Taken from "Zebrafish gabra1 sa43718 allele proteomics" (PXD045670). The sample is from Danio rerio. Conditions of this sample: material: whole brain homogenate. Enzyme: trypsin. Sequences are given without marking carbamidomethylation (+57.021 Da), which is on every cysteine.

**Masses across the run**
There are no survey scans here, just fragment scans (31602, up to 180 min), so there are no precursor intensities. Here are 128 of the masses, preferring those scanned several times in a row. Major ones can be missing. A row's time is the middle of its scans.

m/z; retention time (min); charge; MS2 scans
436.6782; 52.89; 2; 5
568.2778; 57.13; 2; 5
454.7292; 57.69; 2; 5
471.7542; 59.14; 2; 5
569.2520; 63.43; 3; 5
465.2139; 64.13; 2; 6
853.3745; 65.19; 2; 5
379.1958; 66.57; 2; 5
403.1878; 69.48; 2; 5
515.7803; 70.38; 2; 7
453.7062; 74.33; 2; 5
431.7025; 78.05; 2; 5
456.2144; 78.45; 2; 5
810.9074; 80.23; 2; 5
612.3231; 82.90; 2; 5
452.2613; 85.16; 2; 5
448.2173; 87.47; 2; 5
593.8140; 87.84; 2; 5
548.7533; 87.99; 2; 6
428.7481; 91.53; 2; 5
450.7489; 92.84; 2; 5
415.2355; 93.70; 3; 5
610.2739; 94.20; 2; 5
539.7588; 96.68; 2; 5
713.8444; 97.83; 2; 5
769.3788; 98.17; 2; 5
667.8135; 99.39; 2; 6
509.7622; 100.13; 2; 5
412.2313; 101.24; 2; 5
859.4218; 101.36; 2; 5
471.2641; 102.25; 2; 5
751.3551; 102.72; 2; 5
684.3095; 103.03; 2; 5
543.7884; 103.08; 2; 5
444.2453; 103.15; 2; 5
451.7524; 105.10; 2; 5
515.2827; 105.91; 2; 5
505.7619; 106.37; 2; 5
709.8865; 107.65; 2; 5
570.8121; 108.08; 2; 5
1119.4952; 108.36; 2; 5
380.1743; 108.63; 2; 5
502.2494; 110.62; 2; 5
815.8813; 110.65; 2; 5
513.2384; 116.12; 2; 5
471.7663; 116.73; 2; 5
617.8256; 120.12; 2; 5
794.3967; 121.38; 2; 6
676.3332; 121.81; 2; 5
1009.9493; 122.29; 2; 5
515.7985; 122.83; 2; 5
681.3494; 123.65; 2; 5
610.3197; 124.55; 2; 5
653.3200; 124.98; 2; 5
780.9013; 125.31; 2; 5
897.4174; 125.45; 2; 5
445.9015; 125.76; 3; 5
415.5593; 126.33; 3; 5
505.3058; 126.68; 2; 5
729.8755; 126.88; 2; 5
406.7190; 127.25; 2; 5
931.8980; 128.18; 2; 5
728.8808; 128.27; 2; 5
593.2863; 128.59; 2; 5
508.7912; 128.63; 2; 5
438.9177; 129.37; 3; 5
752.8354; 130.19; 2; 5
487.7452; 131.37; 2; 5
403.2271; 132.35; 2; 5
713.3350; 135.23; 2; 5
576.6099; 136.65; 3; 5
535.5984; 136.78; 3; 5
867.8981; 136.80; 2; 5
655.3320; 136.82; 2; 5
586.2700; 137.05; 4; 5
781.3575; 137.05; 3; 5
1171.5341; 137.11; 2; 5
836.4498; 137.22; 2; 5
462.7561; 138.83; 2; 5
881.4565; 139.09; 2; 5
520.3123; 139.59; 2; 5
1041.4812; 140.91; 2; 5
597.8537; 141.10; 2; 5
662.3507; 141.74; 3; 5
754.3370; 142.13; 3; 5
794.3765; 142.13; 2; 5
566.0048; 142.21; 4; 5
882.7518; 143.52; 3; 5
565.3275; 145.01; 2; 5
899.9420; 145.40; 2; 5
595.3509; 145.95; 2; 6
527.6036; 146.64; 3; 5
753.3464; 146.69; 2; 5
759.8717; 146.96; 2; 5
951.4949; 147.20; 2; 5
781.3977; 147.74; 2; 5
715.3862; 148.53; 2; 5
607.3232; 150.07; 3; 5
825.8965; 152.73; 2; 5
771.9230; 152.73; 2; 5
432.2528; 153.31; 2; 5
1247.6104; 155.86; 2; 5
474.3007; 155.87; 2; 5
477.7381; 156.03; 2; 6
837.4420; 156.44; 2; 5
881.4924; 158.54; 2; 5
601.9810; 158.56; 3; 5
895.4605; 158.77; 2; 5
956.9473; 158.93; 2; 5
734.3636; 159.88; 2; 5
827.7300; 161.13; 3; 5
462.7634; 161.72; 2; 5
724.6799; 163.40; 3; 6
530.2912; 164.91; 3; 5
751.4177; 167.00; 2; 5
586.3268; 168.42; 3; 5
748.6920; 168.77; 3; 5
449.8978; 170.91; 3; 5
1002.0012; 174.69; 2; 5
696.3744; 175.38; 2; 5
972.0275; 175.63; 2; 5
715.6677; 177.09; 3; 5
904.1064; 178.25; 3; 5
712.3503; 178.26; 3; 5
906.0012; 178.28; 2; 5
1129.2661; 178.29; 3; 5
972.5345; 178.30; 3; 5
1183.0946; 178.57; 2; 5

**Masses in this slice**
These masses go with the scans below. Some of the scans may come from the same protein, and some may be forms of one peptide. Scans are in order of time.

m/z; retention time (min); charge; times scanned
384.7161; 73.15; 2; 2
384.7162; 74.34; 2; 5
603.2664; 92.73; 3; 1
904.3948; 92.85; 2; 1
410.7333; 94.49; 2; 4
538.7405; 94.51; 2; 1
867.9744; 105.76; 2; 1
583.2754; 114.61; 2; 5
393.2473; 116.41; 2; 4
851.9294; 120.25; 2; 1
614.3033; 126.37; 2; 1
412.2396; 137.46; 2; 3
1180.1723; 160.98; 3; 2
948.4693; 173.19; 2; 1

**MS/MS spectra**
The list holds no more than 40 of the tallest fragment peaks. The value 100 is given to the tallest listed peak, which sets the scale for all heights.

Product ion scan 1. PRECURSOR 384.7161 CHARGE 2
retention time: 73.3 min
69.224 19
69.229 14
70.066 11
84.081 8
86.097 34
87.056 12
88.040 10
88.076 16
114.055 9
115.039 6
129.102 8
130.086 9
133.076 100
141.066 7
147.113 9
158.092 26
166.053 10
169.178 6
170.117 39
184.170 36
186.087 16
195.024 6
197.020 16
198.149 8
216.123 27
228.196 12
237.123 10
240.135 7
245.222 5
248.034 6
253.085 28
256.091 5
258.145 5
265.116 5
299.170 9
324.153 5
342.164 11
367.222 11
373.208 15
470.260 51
Best hit: NALPPEK
Posterior probability: 0.98
Source protein: Heterogeneous nuclear ribonucleoprotein U (hnrnpub, Q5RHQ7)
Assigned peaks:
69.224 19 [unknown]
69.229 14 [unknown]
70.066 11 [Imm-P]
84.081 8 [Imm-K-NH3]
86.097 34 [Imm-L/I]
87.056 12 [a1]
88.040 10 [unknown]
88.076 16 [unknown]
114.055 9 [unknown]
115.039 6 [unknown]
129.102 8 [y1-H2O]
130.086 9 [y1-NH3]
133.076 100 [unknown]
141.066 7 [unknown]
147.113 9 [y1]
158.092 26 [a2]
166.053 10 [unknown]
169.178 6 [unknown]
170.117 39 [unknown]
184.170 36 [unknown]
186.087 16 [b2]
195.024 6 [unknown]
197.020 16 [unknown]
198.149 8 [unknown]
216.123 27 [unknown]
228.196 12 [unknown]
237.123 10 [unknown]
240.135 7 [unknown]
245.222 5 [unknown]
248.034 6 [unknown]
253.085 28 [unknown]
256.091 5 [unknown]
258.145 5 [y2-H2O]
265.116 5 [unknown]
299.170 9 [b3]
324.153 5 [int(PPE)]
342.164 11 [unknown]
367.222 11 [unknown]
373.208 15 [y3]
470.260 51 [y4]

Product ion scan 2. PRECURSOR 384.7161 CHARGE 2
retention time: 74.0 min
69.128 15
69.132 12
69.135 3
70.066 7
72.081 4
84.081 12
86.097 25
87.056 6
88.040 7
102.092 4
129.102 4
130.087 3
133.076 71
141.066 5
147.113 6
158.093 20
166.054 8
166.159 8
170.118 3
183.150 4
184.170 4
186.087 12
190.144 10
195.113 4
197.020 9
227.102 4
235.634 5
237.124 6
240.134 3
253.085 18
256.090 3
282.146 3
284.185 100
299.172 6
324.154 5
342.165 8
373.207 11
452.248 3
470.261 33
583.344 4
The same precursor as scan 1. Shared peaks include scan 1's b2, b3, y1, y3 and y4.
Best hit: NALPPEK
Posterior probability: 0.95
Source protein: Heterogeneous nuclear ribonucleoprotein U (hnrnpub, Q5RHQ7)
Assigned peaks:
69.128 15 [unknown]
69.132 12 [unknown]
69.135 3 [unknown]
70.066 7 [Imm-P]
72.081 4 [unknown]
84.081 12 [Imm-K-NH3]
86.097 25 [Imm-L/I]
87.056 6 [a1]
88.040 7 [unknown]
102.092 4 [unknown]
129.102 4 [y1-H2O]
130.087 3 [y1-NH3]
133.076 71 [unknown]
141.066 5 [unknown]
147.113 6 [y1]
158.093 20 [a2]
166.054 8 [unknown]
166.159 8 [unknown]
170.118 3 [unknown]
183.150 4 [unknown]
184.170 4 [unknown]
186.087 12 [b2]
190.144 10 [unknown]
195.113 4 [unknown]
197.020 9 [unknown]
227.102 4 [unknown]
235.634 5 [y4++]
237.124 6 [unknown]
240.134 3 [unknown]
253.085 18 [unknown]
256.090 3 [unknown]
282.146 3 [b3-NH3]
284.185 100 [unknown]
299.172 6 [b3]
324.154 5 [int(PPE)]
342.165 8 [unknown]
373.207 11 [y3]
452.248 3 [y4-H2O]
470.261 33 [y4]
583.344 4 [y5]

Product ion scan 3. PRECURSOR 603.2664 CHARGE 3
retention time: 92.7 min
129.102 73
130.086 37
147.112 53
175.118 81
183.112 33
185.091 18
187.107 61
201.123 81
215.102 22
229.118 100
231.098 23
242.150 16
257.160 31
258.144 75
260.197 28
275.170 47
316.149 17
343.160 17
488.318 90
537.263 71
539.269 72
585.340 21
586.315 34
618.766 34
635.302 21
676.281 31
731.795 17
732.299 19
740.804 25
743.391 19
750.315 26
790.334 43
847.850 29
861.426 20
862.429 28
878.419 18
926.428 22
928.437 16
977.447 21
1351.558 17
Best hit: IDVEDGDADKDSSADQK
Posterior probability: 0.99
Source protein: Heterogeneous nuclear ribonucleoprotein U (hnrnpub, Q5RHQ7)
Assigned peaks:
129.102 73 [y1-H2O]
130.086 37 [y1-NH3]
147.112 53 [y1]
175.118 81 [unknown]
183.112 33 [unknown]
185.091 18 [unknown]
187.107 61 [int(DV-CO)]
201.123 81 [a2]
215.102 22 [int(DV)]
229.118 100 [b2]
231.098 23 [unknown]
242.150 16 [unknown]
257.160 31 [y2-H2O]
258.144 75 [y2-NH3]
260.197 28 [unknown]
275.170 47 [y2]
316.149 17 [unknown]
343.160 17 [unknown]
488.318 90 [unknown]
537.263 71 [unknown]
539.269 72 [unknown]
585.340 21 [unknown]
586.315 34 [unknown]
618.766 34 [y12++]
635.302 21 [y6]
676.281 31 [y13++]
731.795 17 [y14-H2O++]
732.299 19 [y14-H2O++ iso1]
740.804 25 [y14++]
743.391 19 [unknown]
750.315 26 [unknown]
790.334 43 [y15++]
847.850 29 [y16++]
861.426 20 [unknown]
862.429 28 [unknown]
878.419 18 [y8]
926.428 22 [unknown]
928.437 16 [unknown]
977.447 21 [unknown]
1351.558 17 [y13]

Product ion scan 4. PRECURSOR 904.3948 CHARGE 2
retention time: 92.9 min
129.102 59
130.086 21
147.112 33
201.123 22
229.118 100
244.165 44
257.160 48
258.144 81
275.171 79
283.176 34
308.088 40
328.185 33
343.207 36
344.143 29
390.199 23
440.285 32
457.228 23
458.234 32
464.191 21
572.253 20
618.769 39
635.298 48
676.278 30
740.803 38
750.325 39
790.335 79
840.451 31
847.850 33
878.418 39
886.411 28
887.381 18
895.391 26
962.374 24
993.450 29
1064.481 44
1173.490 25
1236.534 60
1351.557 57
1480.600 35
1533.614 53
Same neutral mass as scan 3, at another charge and at about the same time. Recurring here: that scan's y6, y8, y12++, y13, y13++, y14++, y15++ and y16++.
Best hit: IDVEDGDADKDSSADQK
Posterior probability: 0.99
Source protein: Heterogeneous nuclear ribonucleoprotein U (hnrnpub, Q5RHQ7)
Assigned peaks:
129.102 59 [y1-H2O]
130.086 21 [y1-NH3]
147.112 33 [y1]
201.123 22 [a2]
229.118 100 [b2]
244.165 44 [unknown]
257.160 48 [y2-H2O]
258.144 81 [y2-NH3]
275.171 79 [y2]
283.176 34 [unknown]
308.088 40 [unknown]
328.185 33 [b3]
343.207 36 [unknown]
344.143 29 [int(DVE)]
390.199 23 [y3]
440.285 32 [unknown]
457.228 23 [b4]
458.234 32 [unknown]
464.191 21 [unknown]
572.253 20 [b5]
618.769 39 [y12++]
635.298 48 [y6]
676.278 30 [y13++]
740.803 38 [y14++]
750.325 39 [y7]
790.335 79 [y15++]
840.451 31 [unknown]
847.850 33 [y16++]
878.418 39 [y8]
886.411 28 [unknown]
887.381 18 [unknown]
895.391 26 [parent-H2O++]
962.374 24 [unknown]
993.450 29 [y9]
1064.481 44 [y10]
1173.490 25 [b11]
1236.534 60 [y12]
1351.557 57 [y13]
1480.600 35 [y14]
1533.614 53 [b15]

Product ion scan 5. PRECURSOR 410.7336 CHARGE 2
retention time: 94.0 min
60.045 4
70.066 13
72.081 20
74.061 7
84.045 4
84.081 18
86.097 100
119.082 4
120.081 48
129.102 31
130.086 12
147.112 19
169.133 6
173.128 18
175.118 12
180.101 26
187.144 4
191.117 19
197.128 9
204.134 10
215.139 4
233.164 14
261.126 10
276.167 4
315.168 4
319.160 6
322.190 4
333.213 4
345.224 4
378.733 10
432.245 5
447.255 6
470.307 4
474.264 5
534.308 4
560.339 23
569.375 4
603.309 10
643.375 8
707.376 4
Best hit: LM[+15.9949]INSVK
Posterior probability: 0.99
Source protein: Heterogeneous nuclear ribonucleoprotein U (hnrnpub, Q5RHQ7)
Assigned peaks:
60.045 4 [Imm-S]
70.066 13 [unknown]
72.081 20 [Imm-V]
74.061 7 [unknown]
84.045 4 [unknown]
84.081 18 [Imm-K-NH3]
86.097 100 [Imm-L/I]
119.082 4 [unknown]
120.081 48 [unknown]
129.102 31 [y1-H2O]
130.086 12 [y1-NH3]
147.112 19 [y1]
169.133 6 [unknown]
173.128 18 [unknown]
175.118 12 [unknown]
180.101 26 [unknown]
187.144 4 [unknown]
191.117 19 [unknown]
197.128 9 [b2-CH4SO]
204.134 10 [unknown]
215.139 4 [unknown]
233.164 14 [unknown]
261.126 10 [b2]
276.167 4 [unknown]
315.168 4 [int(INS)]
319.160 6 [unknown]
322.190 4 [unknown]
333.213 4 [y3]
345.224 4 [unknown]
378.733 10 [parent-CH4SO++]
432.245 5 [unknown]
447.255 6 [y4]
470.307 4 [unknown]
474.264 5 [unknown]
534.308 4 [unknown]
560.339 23 [y5]
569.375 4 [unknown]
603.309 10 [unknown]
643.375 8 [y6-CH4SO]
707.376 4 [y6]

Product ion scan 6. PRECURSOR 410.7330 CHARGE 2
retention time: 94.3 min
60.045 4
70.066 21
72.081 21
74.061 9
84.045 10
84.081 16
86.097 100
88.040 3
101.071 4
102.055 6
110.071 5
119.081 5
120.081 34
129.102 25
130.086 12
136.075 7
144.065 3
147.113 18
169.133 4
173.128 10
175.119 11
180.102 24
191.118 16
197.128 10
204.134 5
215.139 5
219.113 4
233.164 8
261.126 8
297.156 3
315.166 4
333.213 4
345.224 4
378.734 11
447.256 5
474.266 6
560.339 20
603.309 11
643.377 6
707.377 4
The same precursor as scan 5 and at about the same time. Shared peaks include that scan's b2, y1, y3, y4, y5 and y6.
Best hit: LM[+15.9949]INSVK
Posterior probability: 0.99
Source protein: Heterogeneous nuclear ribonucleoprotein U (hnrnpub, Q5RHQ7)
Assigned peaks:
60.045 4 [Imm-S]
70.066 21 [unknown]
72.081 21 [Imm-V]
74.061 9 [unknown]
84.045 10 [unknown]
84.081 16 [Imm-K-NH3]
86.097 100 [Imm-L/I]
88.040 3 [unknown]
101.071 4 [unknown]
102.055 6 [unknown]
110.071 5 [unknown]
119.081 5 [unknown]
120.081 34 [unknown]
129.102 25 [y1-H2O]
130.086 12 [y1-NH3]
136.075 7 [unknown]
144.065 3 [unknown]
147.113 18 [y1]
169.133 4 [unknown]
173.128 10 [unknown]
175.119 11 [unknown]
180.102 24 [unknown]
191.118 16 [unknown]
197.128 10 [b2-CH4SO]
204.134 5 [unknown]
215.139 5 [unknown]
219.113 4 [unknown]
233.164 8 [unknown]
261.126 8 [b2]
297.156 3 [int(INS-H2O)]
315.166 4 [int(INS)]
333.213 4 [y3]
345.224 4 [unknown]
378.734 11 [parent-CH4SO++]
447.256 5 [y4]
474.266 6 [unknown]
560.339 20 [y5]
603.309 11 [unknown]
643.377 6 [y6-CH4SO]
707.377 4 [y6]

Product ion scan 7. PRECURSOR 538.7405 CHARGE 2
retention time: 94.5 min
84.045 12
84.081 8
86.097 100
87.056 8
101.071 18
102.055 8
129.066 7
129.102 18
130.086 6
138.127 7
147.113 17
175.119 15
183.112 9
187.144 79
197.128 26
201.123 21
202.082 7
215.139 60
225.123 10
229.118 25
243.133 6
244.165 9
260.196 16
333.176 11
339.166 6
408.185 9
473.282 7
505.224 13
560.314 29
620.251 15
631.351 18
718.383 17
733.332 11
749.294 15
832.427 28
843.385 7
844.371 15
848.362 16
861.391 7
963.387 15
Relative to scan 4, the neutral mass is about 731.31 Da lighter. The peaks in common include scan 4's b2 and y1. Shifted by that mass: scan 4's y10 to 333.176 (y3 here), y12 to 505.224 (y5 here), y13 to 620.251 (y6 here), y14 to 749.294 (y7 here).
Best hit: IDVEDGDADK
Posterior probability: 0.99
Source protein: Heterogeneous nuclear ribonucleoprotein U (hnrnpub, Q5RHQ7)
Assigned peaks:
84.045 12 [Imm-E-H2O]
84.081 8 [Imm-K-NH3]
86.097 100 [Imm-L/I]
87.056 8 [unknown]
101.071 18 [unknown]
102.055 8 [Imm-E]
129.066 7 [unknown]
129.102 18 [y1-H2O]
130.086 6 [y1-NH3]
138.127 7 [unknown]
147.113 17 [y1]
175.119 15 [unknown]
183.112 9 [unknown]
187.144 79 [unknown]
197.128 26 [unknown]
201.123 21 [a2]
202.082 7 [unknown]
215.139 60 [unknown]
225.123 10 [unknown]
229.118 25 [b2]
243.133 6 [unknown]
244.165 9 [unknown]
260.196 16 [unknown]
333.176 11 [y3]
339.166 6 [unknown]
408.185 9 [unknown]
473.282 7 [unknown]
505.224 13 [y5]
560.314 29 [unknown]
620.251 15 [y6]
631.351 18 [unknown]
718.383 17 [unknown]
733.332 11 [unknown]
749.294 15 [y7]
832.427 28 [unknown]
843.385 7 [unknown]
844.371 15 [unknown]
848.362 16 [y8]
861.391 7 [unknown]
963.387 15 [y9]
Further peaks fit a co-eluting peptide: EINSASNALR, 2+, precursor 537.78. Ions: y1 175.119, b2 243.133, y4 473.282, y5 560.314, y6 631.351, y7 718.383, y8 832.427

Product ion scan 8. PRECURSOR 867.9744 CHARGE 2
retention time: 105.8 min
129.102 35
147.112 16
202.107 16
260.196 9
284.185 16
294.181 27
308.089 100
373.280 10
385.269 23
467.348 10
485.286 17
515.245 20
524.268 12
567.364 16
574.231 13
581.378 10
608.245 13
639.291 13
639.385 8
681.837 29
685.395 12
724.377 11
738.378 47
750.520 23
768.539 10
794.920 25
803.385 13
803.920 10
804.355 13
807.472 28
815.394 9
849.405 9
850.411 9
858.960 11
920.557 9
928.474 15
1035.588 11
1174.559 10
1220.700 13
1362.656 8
Best hit: KAEADGKDIPEHALLK
Posterior probability: 0.99
Source protein: Heterogeneous nuclear ribonucleoprotein U (hnrnpub, Q5RHQ7)
Assigned peaks:
129.102 35 [y1-H2O]
147.112 16 [y1]
202.107 16 [unknown]
260.196 9 [y2]
284.185 16 [unknown]
294.181 27 [unknown]
308.089 100 [unknown]
373.280 10 [y3]
385.269 23 [unknown]
467.348 10 [unknown]
485.286 17 [unknown]
515.245 20 [b5]
524.268 12 [unknown]
567.364 16 [unknown]
574.231 13 [unknown]
581.378 10 [y5]
608.245 13 [unknown]
639.291 13 [unknown]
639.385 8 [unknown]
681.837 29 [b13++]
685.395 12 [unknown]
724.377 11 [unknown]
738.378 47 [b14++]
750.520 23 [unknown]
768.539 10 [unknown]
794.920 25 [b15++]
803.385 13 [unknown]
803.920 10 [y15++]
804.355 13 [unknown]
807.472 28 [y7]
815.394 9 [b8]
849.405 9 [unknown]
850.411 9 [unknown]
858.960 11 [parent-H2O++]
920.557 9 [y8]
928.474 15 [b9]
1035.588 11 [y9]
1174.559 10 [unknown]
1220.700 13 [y11]
1362.656 8 [b13]

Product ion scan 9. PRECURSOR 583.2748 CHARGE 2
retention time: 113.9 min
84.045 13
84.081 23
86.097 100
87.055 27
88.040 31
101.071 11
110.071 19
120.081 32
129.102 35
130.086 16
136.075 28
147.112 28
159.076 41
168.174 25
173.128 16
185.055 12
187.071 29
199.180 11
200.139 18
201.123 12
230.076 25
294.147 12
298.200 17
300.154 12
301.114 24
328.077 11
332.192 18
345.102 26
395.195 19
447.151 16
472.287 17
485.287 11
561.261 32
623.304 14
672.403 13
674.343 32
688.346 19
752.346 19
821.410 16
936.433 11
Best hit: DANLEEVTM[+15.9949]K
Posterior probability: 0.99
Source protein: Protein DEK isoform X1 (dek, A0AC58HHC0)
Assigned peaks:
84.045 13 [Imm-E-H2O]
84.081 23 [Imm-K-NH3]
86.097 100 [Imm-L/I]
87.055 27 [Imm-N]
88.040 31 [a1]
101.071 11 [unknown]
110.071 19 [unknown]
120.081 32 [unknown]
129.102 35 [y1-H2O]
130.086 16 [y1-NH3]
136.075 28 [unknown]
147.112 28 [y1]
159.076 41 [a2]
168.174 25 [unknown]
173.128 16 [unknown]
185.055 12 [unknown]
187.071 29 [b2]
199.180 11 [unknown]
200.139 18 [unknown]
201.123 12 [unknown]
230.076 25 [unknown]
294.147 12 [y2]
298.200 17 [unknown]
300.154 12 [unknown]
301.114 24 [b3]
328.077 11 [unknown]
332.192 18 [unknown]
345.102 26 [unknown]
395.195 19 [y3]
447.151 16 [unknown]
472.287 17 [unknown]
485.287 11 [unknown]
561.261 32 [unknown]
623.304 14 [y5]
672.403 13 [unknown]
674.343 32 [unknown]
688.346 19 [y6-CH4SO]
752.346 19 [y6]
821.410 16 [unknown]
936.433 11 [unknown]
Further peaks fit a co-eluting peptide: DNDFINDGQK, 2+, precursor 583.26. Ions: b2 230.076, y3 332.192, b3 345.102, y5 561.261, y6 674.343, y7 821.410, y8 936.433

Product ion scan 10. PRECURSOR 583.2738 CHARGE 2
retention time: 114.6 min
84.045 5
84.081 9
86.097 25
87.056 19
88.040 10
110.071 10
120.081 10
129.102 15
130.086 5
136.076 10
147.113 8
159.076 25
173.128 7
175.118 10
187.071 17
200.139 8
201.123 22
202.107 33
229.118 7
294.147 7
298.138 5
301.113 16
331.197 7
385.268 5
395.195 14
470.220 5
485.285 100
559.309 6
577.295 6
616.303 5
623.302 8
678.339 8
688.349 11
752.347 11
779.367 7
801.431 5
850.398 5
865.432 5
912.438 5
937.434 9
Same precursor as scan 9. The peaks in common include scan 9's b2, b3, y1, y2, y3, y5 and y6.
Best hit: DANLEEVTM[+15.9949]K
Posterior probability: 0.99
Source protein: Protein DEK isoform X1 (dek, A0AC58HHC0)
Assigned peaks:
84.045 5 [Imm-E-H2O]
84.081 9 [Imm-K-NH3]
86.097 25 [Imm-L/I]
87.056 19 [Imm-N]
88.040 10 [a1]
110.071 10 [unknown]
120.081 10 [unknown]
129.102 15 [y1-H2O]
130.086 5 [y1-NH3]
136.076 10 [unknown]
147.113 8 [y1]
159.076 25 [a2]
173.128 7 [unknown]
175.118 10 [unknown]
187.071 17 [b2]
200.139 8 [unknown]
201.123 22 [unknown]
202.107 33 [unknown]
229.118 7 [unknown]
294.147 7 [y2]
298.138 5 [unknown]
301.113 16 [b3]
331.197 7 [y3-CH4SO]
385.268 5 [unknown]
395.195 14 [y3]
470.220 5 [unknown]
485.285 100 [unknown]
559.309 6 [y5-CH4SO]
577.295 6 [unknown]
616.303 5 [unknown]
623.302 8 [y5]
678.339 8 [unknown]
688.349 11 [y6-CH4SO]
752.347 11 [y6]
779.367 7 [unknown]
801.431 5 [y7-CH4SO]
850.398 5 [unknown]
865.432 5 [y7]
912.438 5 [unknown]
937.434 9 [unknown]
Further peaks fit a co-eluting peptide: DLSAYNTPER, 2+, precursor 583.28. Ions: y1 175.118, b2 229.118, y5 616.303, y6 779.367, y7 850.398, y8 937.434

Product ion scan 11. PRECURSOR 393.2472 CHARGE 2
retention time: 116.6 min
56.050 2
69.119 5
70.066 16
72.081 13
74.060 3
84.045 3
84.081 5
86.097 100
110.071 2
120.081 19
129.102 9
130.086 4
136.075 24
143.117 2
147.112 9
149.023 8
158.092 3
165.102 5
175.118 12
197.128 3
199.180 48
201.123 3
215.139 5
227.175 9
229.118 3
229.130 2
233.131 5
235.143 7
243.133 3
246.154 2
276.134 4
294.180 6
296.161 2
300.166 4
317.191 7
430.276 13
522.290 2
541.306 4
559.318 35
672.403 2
Best hit: LIEIAAR
Posterior probability: 0.80
Not ruled out: LLEIAAR - 0.20
Mass alone cannot separate the I and L versions.
Source protein: Heterogeneous nuclear ribonucleoprotein U (hnrnpub, Q5RHQ7)
Assigned peaks, assuming the first:
56.050 2 [unknown]
69.119 5 [unknown]
70.066 16 [unknown]
72.081 13 [unknown]
74.060 3 [unknown]
84.045 3 [Imm-E-H2O]
84.081 5 [unknown]
86.097 100 [Imm-L/I]
110.071 2 [unknown]
120.081 19 [unknown]
129.102 9 [unknown]
130.086 4 [unknown]
136.075 24 [unknown]
143.117 2 [unknown]
147.112 9 [unknown]
149.023 8 [unknown]
158.092 3 [y1-NH3]
165.102 5 [unknown]
175.118 12 [y1]
197.128 3 [unknown]
199.180 48 [a2]
201.123 3 [unknown]
215.139 5 [int(IE-CO)]
227.175 9 [b2]
229.118 3 [unknown]
229.130 2 [y2-NH3]
233.131 5 [unknown]
235.143 7 [unknown]
243.133 3 [int(IE)]
246.154 2 [y2]
276.134 4 [unknown]
294.180 6 [unknown]
296.161 2 [unknown]
300.166 4 [y3-NH3]
317.191 7 [y3]
430.276 13 [y4]
522.290 2 [unknown]
541.306 4 [y5-H2O]
559.318 35 [y5]
672.403 2 [y6]

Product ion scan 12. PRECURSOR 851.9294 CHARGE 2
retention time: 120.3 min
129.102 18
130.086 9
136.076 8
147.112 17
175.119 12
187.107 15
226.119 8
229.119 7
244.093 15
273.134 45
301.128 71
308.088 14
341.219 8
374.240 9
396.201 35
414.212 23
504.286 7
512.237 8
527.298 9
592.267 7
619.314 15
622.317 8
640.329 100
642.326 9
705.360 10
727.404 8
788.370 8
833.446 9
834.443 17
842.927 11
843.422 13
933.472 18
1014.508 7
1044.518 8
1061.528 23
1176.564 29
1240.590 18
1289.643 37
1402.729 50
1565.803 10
Best hit: HYILDQTNVSSAAQR
Posterior probability: 0.99
Source protein: Heterogeneous nuclear ribonucleoprotein U (hnrnpub, Q5RHQ7)
Assigned peaks:
129.102 18 [unknown]
130.086 9 [unknown]
136.076 8 [Imm-Y]
147.112 17 [unknown]
175.119 12 [y1]
187.107 15 [int(VS)]
226.119 8 [unknown]
229.119 7 [int(LD)]
244.093 15 [int(DQ)]
273.134 45 [a2]
301.128 71 [b2]
308.088 14 [unknown]
341.219 8 [unknown]
374.240 9 [unknown]
396.201 35 [b3-H2O]
414.212 23 [b3]
504.286 7 [unknown]
512.237 8 [unknown]
527.298 9 [b4]
592.267 7 [unknown]
619.314 15 [y6]
622.317 8 [unknown]
640.329 100 [unknown]
642.326 9 [b5]
705.360 10 [unknown]
727.404 8 [unknown]
788.370 8 [unknown]
833.446 9 [unknown]
834.443 17 [unknown]
842.927 11 [parent-H2O++]
843.422 13 [parent-NH3++]
933.472 18 [y9]
1014.508 7 [unknown]
1044.518 8 [y10-NH3]
1061.528 23 [y10]
1176.564 29 [y11]
1240.590 18 [b11-H2O]
1289.643 37 [y12]
1402.729 50 [y13]
1565.803 10 [y14]

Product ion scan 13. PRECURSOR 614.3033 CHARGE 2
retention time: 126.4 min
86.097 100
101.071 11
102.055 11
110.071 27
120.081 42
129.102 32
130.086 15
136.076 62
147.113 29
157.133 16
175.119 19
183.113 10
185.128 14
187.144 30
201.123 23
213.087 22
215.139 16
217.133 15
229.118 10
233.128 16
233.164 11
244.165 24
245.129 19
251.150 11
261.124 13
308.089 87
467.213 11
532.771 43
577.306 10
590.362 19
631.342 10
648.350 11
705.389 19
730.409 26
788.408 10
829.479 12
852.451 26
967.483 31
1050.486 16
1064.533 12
Best hit: YPDFDLSSRK
Posterior probability: 0.99
Source protein: Protein DEK isoform X1 (dek, A0AC58HHC0)
Assigned peaks:
86.097 100 [Imm-L/I]
101.071 11 [unknown]
102.055 11 [unknown]
110.071 27 [unknown]
120.081 42 [Imm-F]
129.102 32 [y1-H2O]
130.086 15 [y1-NH3]
136.076 62 [Imm-Y]
147.113 29 [y1]
157.133 16 [unknown]
175.119 19 [unknown]
183.113 10 [int(LS-H2O)]
185.128 14 [unknown]
187.144 30 [unknown]
201.123 23 [int(LS)]
213.087 22 [int(PD)]
215.139 16 [unknown]
217.133 15 [unknown]
229.118 10 [int(DL)]
233.128 16 [a2]
233.164 11 [unknown]
244.165 24 [unknown]
245.129 19 [unknown]
251.150 11 [unknown]
261.124 13 [b2]
308.089 87 [unknown]
467.213 11 [unknown]
532.771 43 [y9++]
577.306 10 [unknown]
590.362 19 [y5]
631.342 10 [unknown]
648.350 11 [unknown]
705.389 19 [y6]
730.409 26 [unknown]
788.408 10 [unknown]
829.479 12 [unknown]
852.451 26 [y7]
967.483 31 [y8]
1050.486 16 [unknown]
1064.533 12 [y9]

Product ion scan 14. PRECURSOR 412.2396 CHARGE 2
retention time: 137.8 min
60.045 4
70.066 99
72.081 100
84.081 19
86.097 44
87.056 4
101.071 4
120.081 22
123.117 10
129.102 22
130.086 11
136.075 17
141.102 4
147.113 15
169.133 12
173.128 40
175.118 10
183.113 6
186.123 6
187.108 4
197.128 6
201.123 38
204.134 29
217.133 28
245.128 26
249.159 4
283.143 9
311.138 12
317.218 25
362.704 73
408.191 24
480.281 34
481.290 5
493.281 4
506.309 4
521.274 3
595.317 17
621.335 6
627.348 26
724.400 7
Best hit: VPFYLGK
Posterior probability: 0.99
Source protein: Heterogeneous nuclear ribonucleoprotein U (hnrnpub, Q5RHQ7)
Assigned peaks:
60.045 4 [unknown]
70.066 99 [Imm-P]
72.081 100 [Imm-V]
84.081 19 [Imm-K-NH3]
86.097 44 [Imm-L/I]
87.056 4 [unknown]
101.071 4 [unknown]
120.081 22 [Imm-F]
123.117 10 [unknown]
129.102 22 [y1-H2O]
130.086 11 [y1-NH3]
136.075 17 [Imm-Y]
141.102 4 [unknown]
147.113 15 [y1]
169.133 12 [a2]
173.128 40 [unknown]
175.118 10 [unknown]
183.113 6 [unknown]
186.123 6 [y2-H2O]
187.108 4 [y2-NH3]
197.128 6 [b2]
201.123 38 [unknown]
204.134 29 [y2]
217.133 28 [int(PF-CO)]
245.128 26 [int(PF)]
249.159 4 [unknown]
283.143 9 [int(FY-CO)]
311.138 12 [int(FY)]
317.218 25 [y3]
362.704 73 [y6++]
408.191 24 [int(PFY)]
480.281 34 [y4]
481.290 5 [unknown]
493.281 4 [unknown]
506.309 4 [unknown]
521.274 3 [int(PFYL)]
595.317 17 [unknown]
621.335 6 [unknown]
627.348 26 [y5]
724.400 7 [y6]

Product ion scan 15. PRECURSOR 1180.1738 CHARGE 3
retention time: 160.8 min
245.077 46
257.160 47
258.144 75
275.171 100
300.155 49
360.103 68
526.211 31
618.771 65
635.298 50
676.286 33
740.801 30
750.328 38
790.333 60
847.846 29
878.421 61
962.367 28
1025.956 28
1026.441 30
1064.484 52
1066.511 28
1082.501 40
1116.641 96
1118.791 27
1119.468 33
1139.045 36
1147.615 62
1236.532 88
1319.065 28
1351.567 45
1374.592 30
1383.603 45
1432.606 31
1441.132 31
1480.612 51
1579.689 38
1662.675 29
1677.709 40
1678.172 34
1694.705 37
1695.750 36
Relative to scan 3, this peptide measures about 1730.72 Da heavier. Shared peaks include scan 3's y6, y8, y12++, y13, y13++, y14++, y15++ and y16++.
Best hit: ALDDEDDEEDDIIDKIDVEDGDADKDSSADQK
Posterior probability: 0.90
Source protein: Heterogeneous nuclear ribonucleoprotein U (hnrnpub, Q5RHQ7)
Assigned peaks:
245.077 46 [int(DE)]
257.160 47 [y2-H2O]
258.144 75 [y2-NH3]
275.171 100 [y2]
300.155 49 [b3]
360.103 68 [int(DDE)]
526.211 31 [b5-H2O]
618.771 65 [y12++]
635.298 50 [y6]
676.286 33 [y13++]
740.801 30 [y14++]
750.328 38 [y7]
790.333 60 [y15++]
847.846 29 [y16++]
878.421 61 [y8]
962.367 28 [unknown]
1025.956 28 [y19++]
1026.441 30 [unknown]
1064.484 52 [y10]
1066.511 28 [unknown]
1082.501 40 [y20++]
1116.641 96 [unknown]
1118.791 27 [y30+++]
1119.468 33 [unknown]
1139.045 36 [y21++]
1147.615 62 [unknown]
1236.532 88 [y12]
1319.065 28 [unknown]
1351.567 45 [y13]
1374.592 30 [y25-NH3++]
1383.603 45 [unknown]
1432.606 31 [unknown]
1441.132 31 [unknown]
1480.612 51 [y14]
1579.689 38 [y15]
1662.675 29 [unknown]
1677.709 40 [y30++]
1678.172 34 [unknown]
1694.705 37 [y16]
1695.750 36 [unknown]

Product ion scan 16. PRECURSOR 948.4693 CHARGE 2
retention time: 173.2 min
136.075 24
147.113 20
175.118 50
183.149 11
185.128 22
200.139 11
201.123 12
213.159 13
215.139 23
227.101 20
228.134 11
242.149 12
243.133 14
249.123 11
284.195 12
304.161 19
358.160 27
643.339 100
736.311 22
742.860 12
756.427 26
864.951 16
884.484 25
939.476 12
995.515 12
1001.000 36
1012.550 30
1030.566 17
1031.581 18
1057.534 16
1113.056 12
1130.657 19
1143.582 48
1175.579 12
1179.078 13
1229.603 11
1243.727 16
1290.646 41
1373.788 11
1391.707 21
Best hit: LEDFTFMQQIPLEER
Posterior probability: 0.99
Source protein: Heterogeneous nuclear ribonucleoprotein U (hnrnpub, Q5RHQ7)
Assigned peaks:
136.075 24 [unknown]
147.113 20 [unknown]
175.118 50 [y1]
183.149 11 [unknown]
185.128 22 [unknown]
200.139 11 [unknown]
201.123 12 [unknown]
213.159 13 [unknown]
215.139 23 [a2]
227.101 20 [unknown]
228.134 11 [unknown]
242.149 12 [int(QI)]
243.133 14 [b2]
249.123 11 [int(FT)]
284.195 12 [unknown]
304.161 19 [y2]
358.160 27 [b3]
643.339 100 [y5]
736.311 22 [unknown]
742.860 12 [unknown]
756.427 26 [y6]
864.951 16 [unknown]
884.484 25 [y7]
939.476 12 [unknown]
995.515 12 [y8-NH3]
1001.000 36 [unknown]
1012.550 30 [y8]
1030.566 17 [unknown]
1031.581 18 [unknown]
1057.534 16 [unknown]
1113.056 12 [unknown]
1130.657 19 [unknown]
1143.582 48 [y9]
1175.579 12 [unknown]
1179.078 13 [unknown]
1229.603 11 [unknown]
1243.727 16 [unknown]
1290.646 41 [y10]
1373.788 11 [unknown]
1391.707 21 [y11]

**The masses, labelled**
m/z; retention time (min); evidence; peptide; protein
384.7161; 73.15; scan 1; NALPPEK; hnrnpub
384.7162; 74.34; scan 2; NALPPEK; hnrnpub
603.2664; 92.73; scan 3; IDVEDGDADKDSSADQK; hnrnpub
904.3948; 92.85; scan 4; IDVEDGDADKDSSADQK; hnrnpub
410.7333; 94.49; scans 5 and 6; LM[+15.9949]INSVK; hnrnpub
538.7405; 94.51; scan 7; IDVEDGDADK; hnrnpub
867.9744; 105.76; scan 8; KAEADGKDIPEHALLK; hnrnpub
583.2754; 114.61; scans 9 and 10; DANLEEVTM[+15.9949]K; dek
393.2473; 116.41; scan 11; LIEIAAR (I or L uncertain); hnrnpub
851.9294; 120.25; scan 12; HYILDQTNVSSAAQR; hnrnpub
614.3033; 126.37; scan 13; YPDFDLSSRK; dek
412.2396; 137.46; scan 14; VPFYLGK; hnrnpub
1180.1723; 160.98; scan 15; ALDDEDDEEDDIIDKIDVEDGDADKDSSADQK; hnrnpub
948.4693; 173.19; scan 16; LEDFTFMQQIPLEER; hnrnpub

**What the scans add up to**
- Scans 1, 2, 3, 4, 5, 6, 7, 8, 11, 12, 14, 15 and 16: 10 peptides of Heterogeneous nuclear ribonucleoprotein U (hnrnpub, Q5RHQ7). These scans cover residues 127-158, 387-401, 454-460, 476-489, 493-507, 537-552 and 592-598 of its 796 residues.
- Scans 9, 10 and 13: 2 peptides of Protein DEK isoform X1 (dek, A0AC58HHC0). These scans cover residues 407-416 and 426-435 of its 447 residues.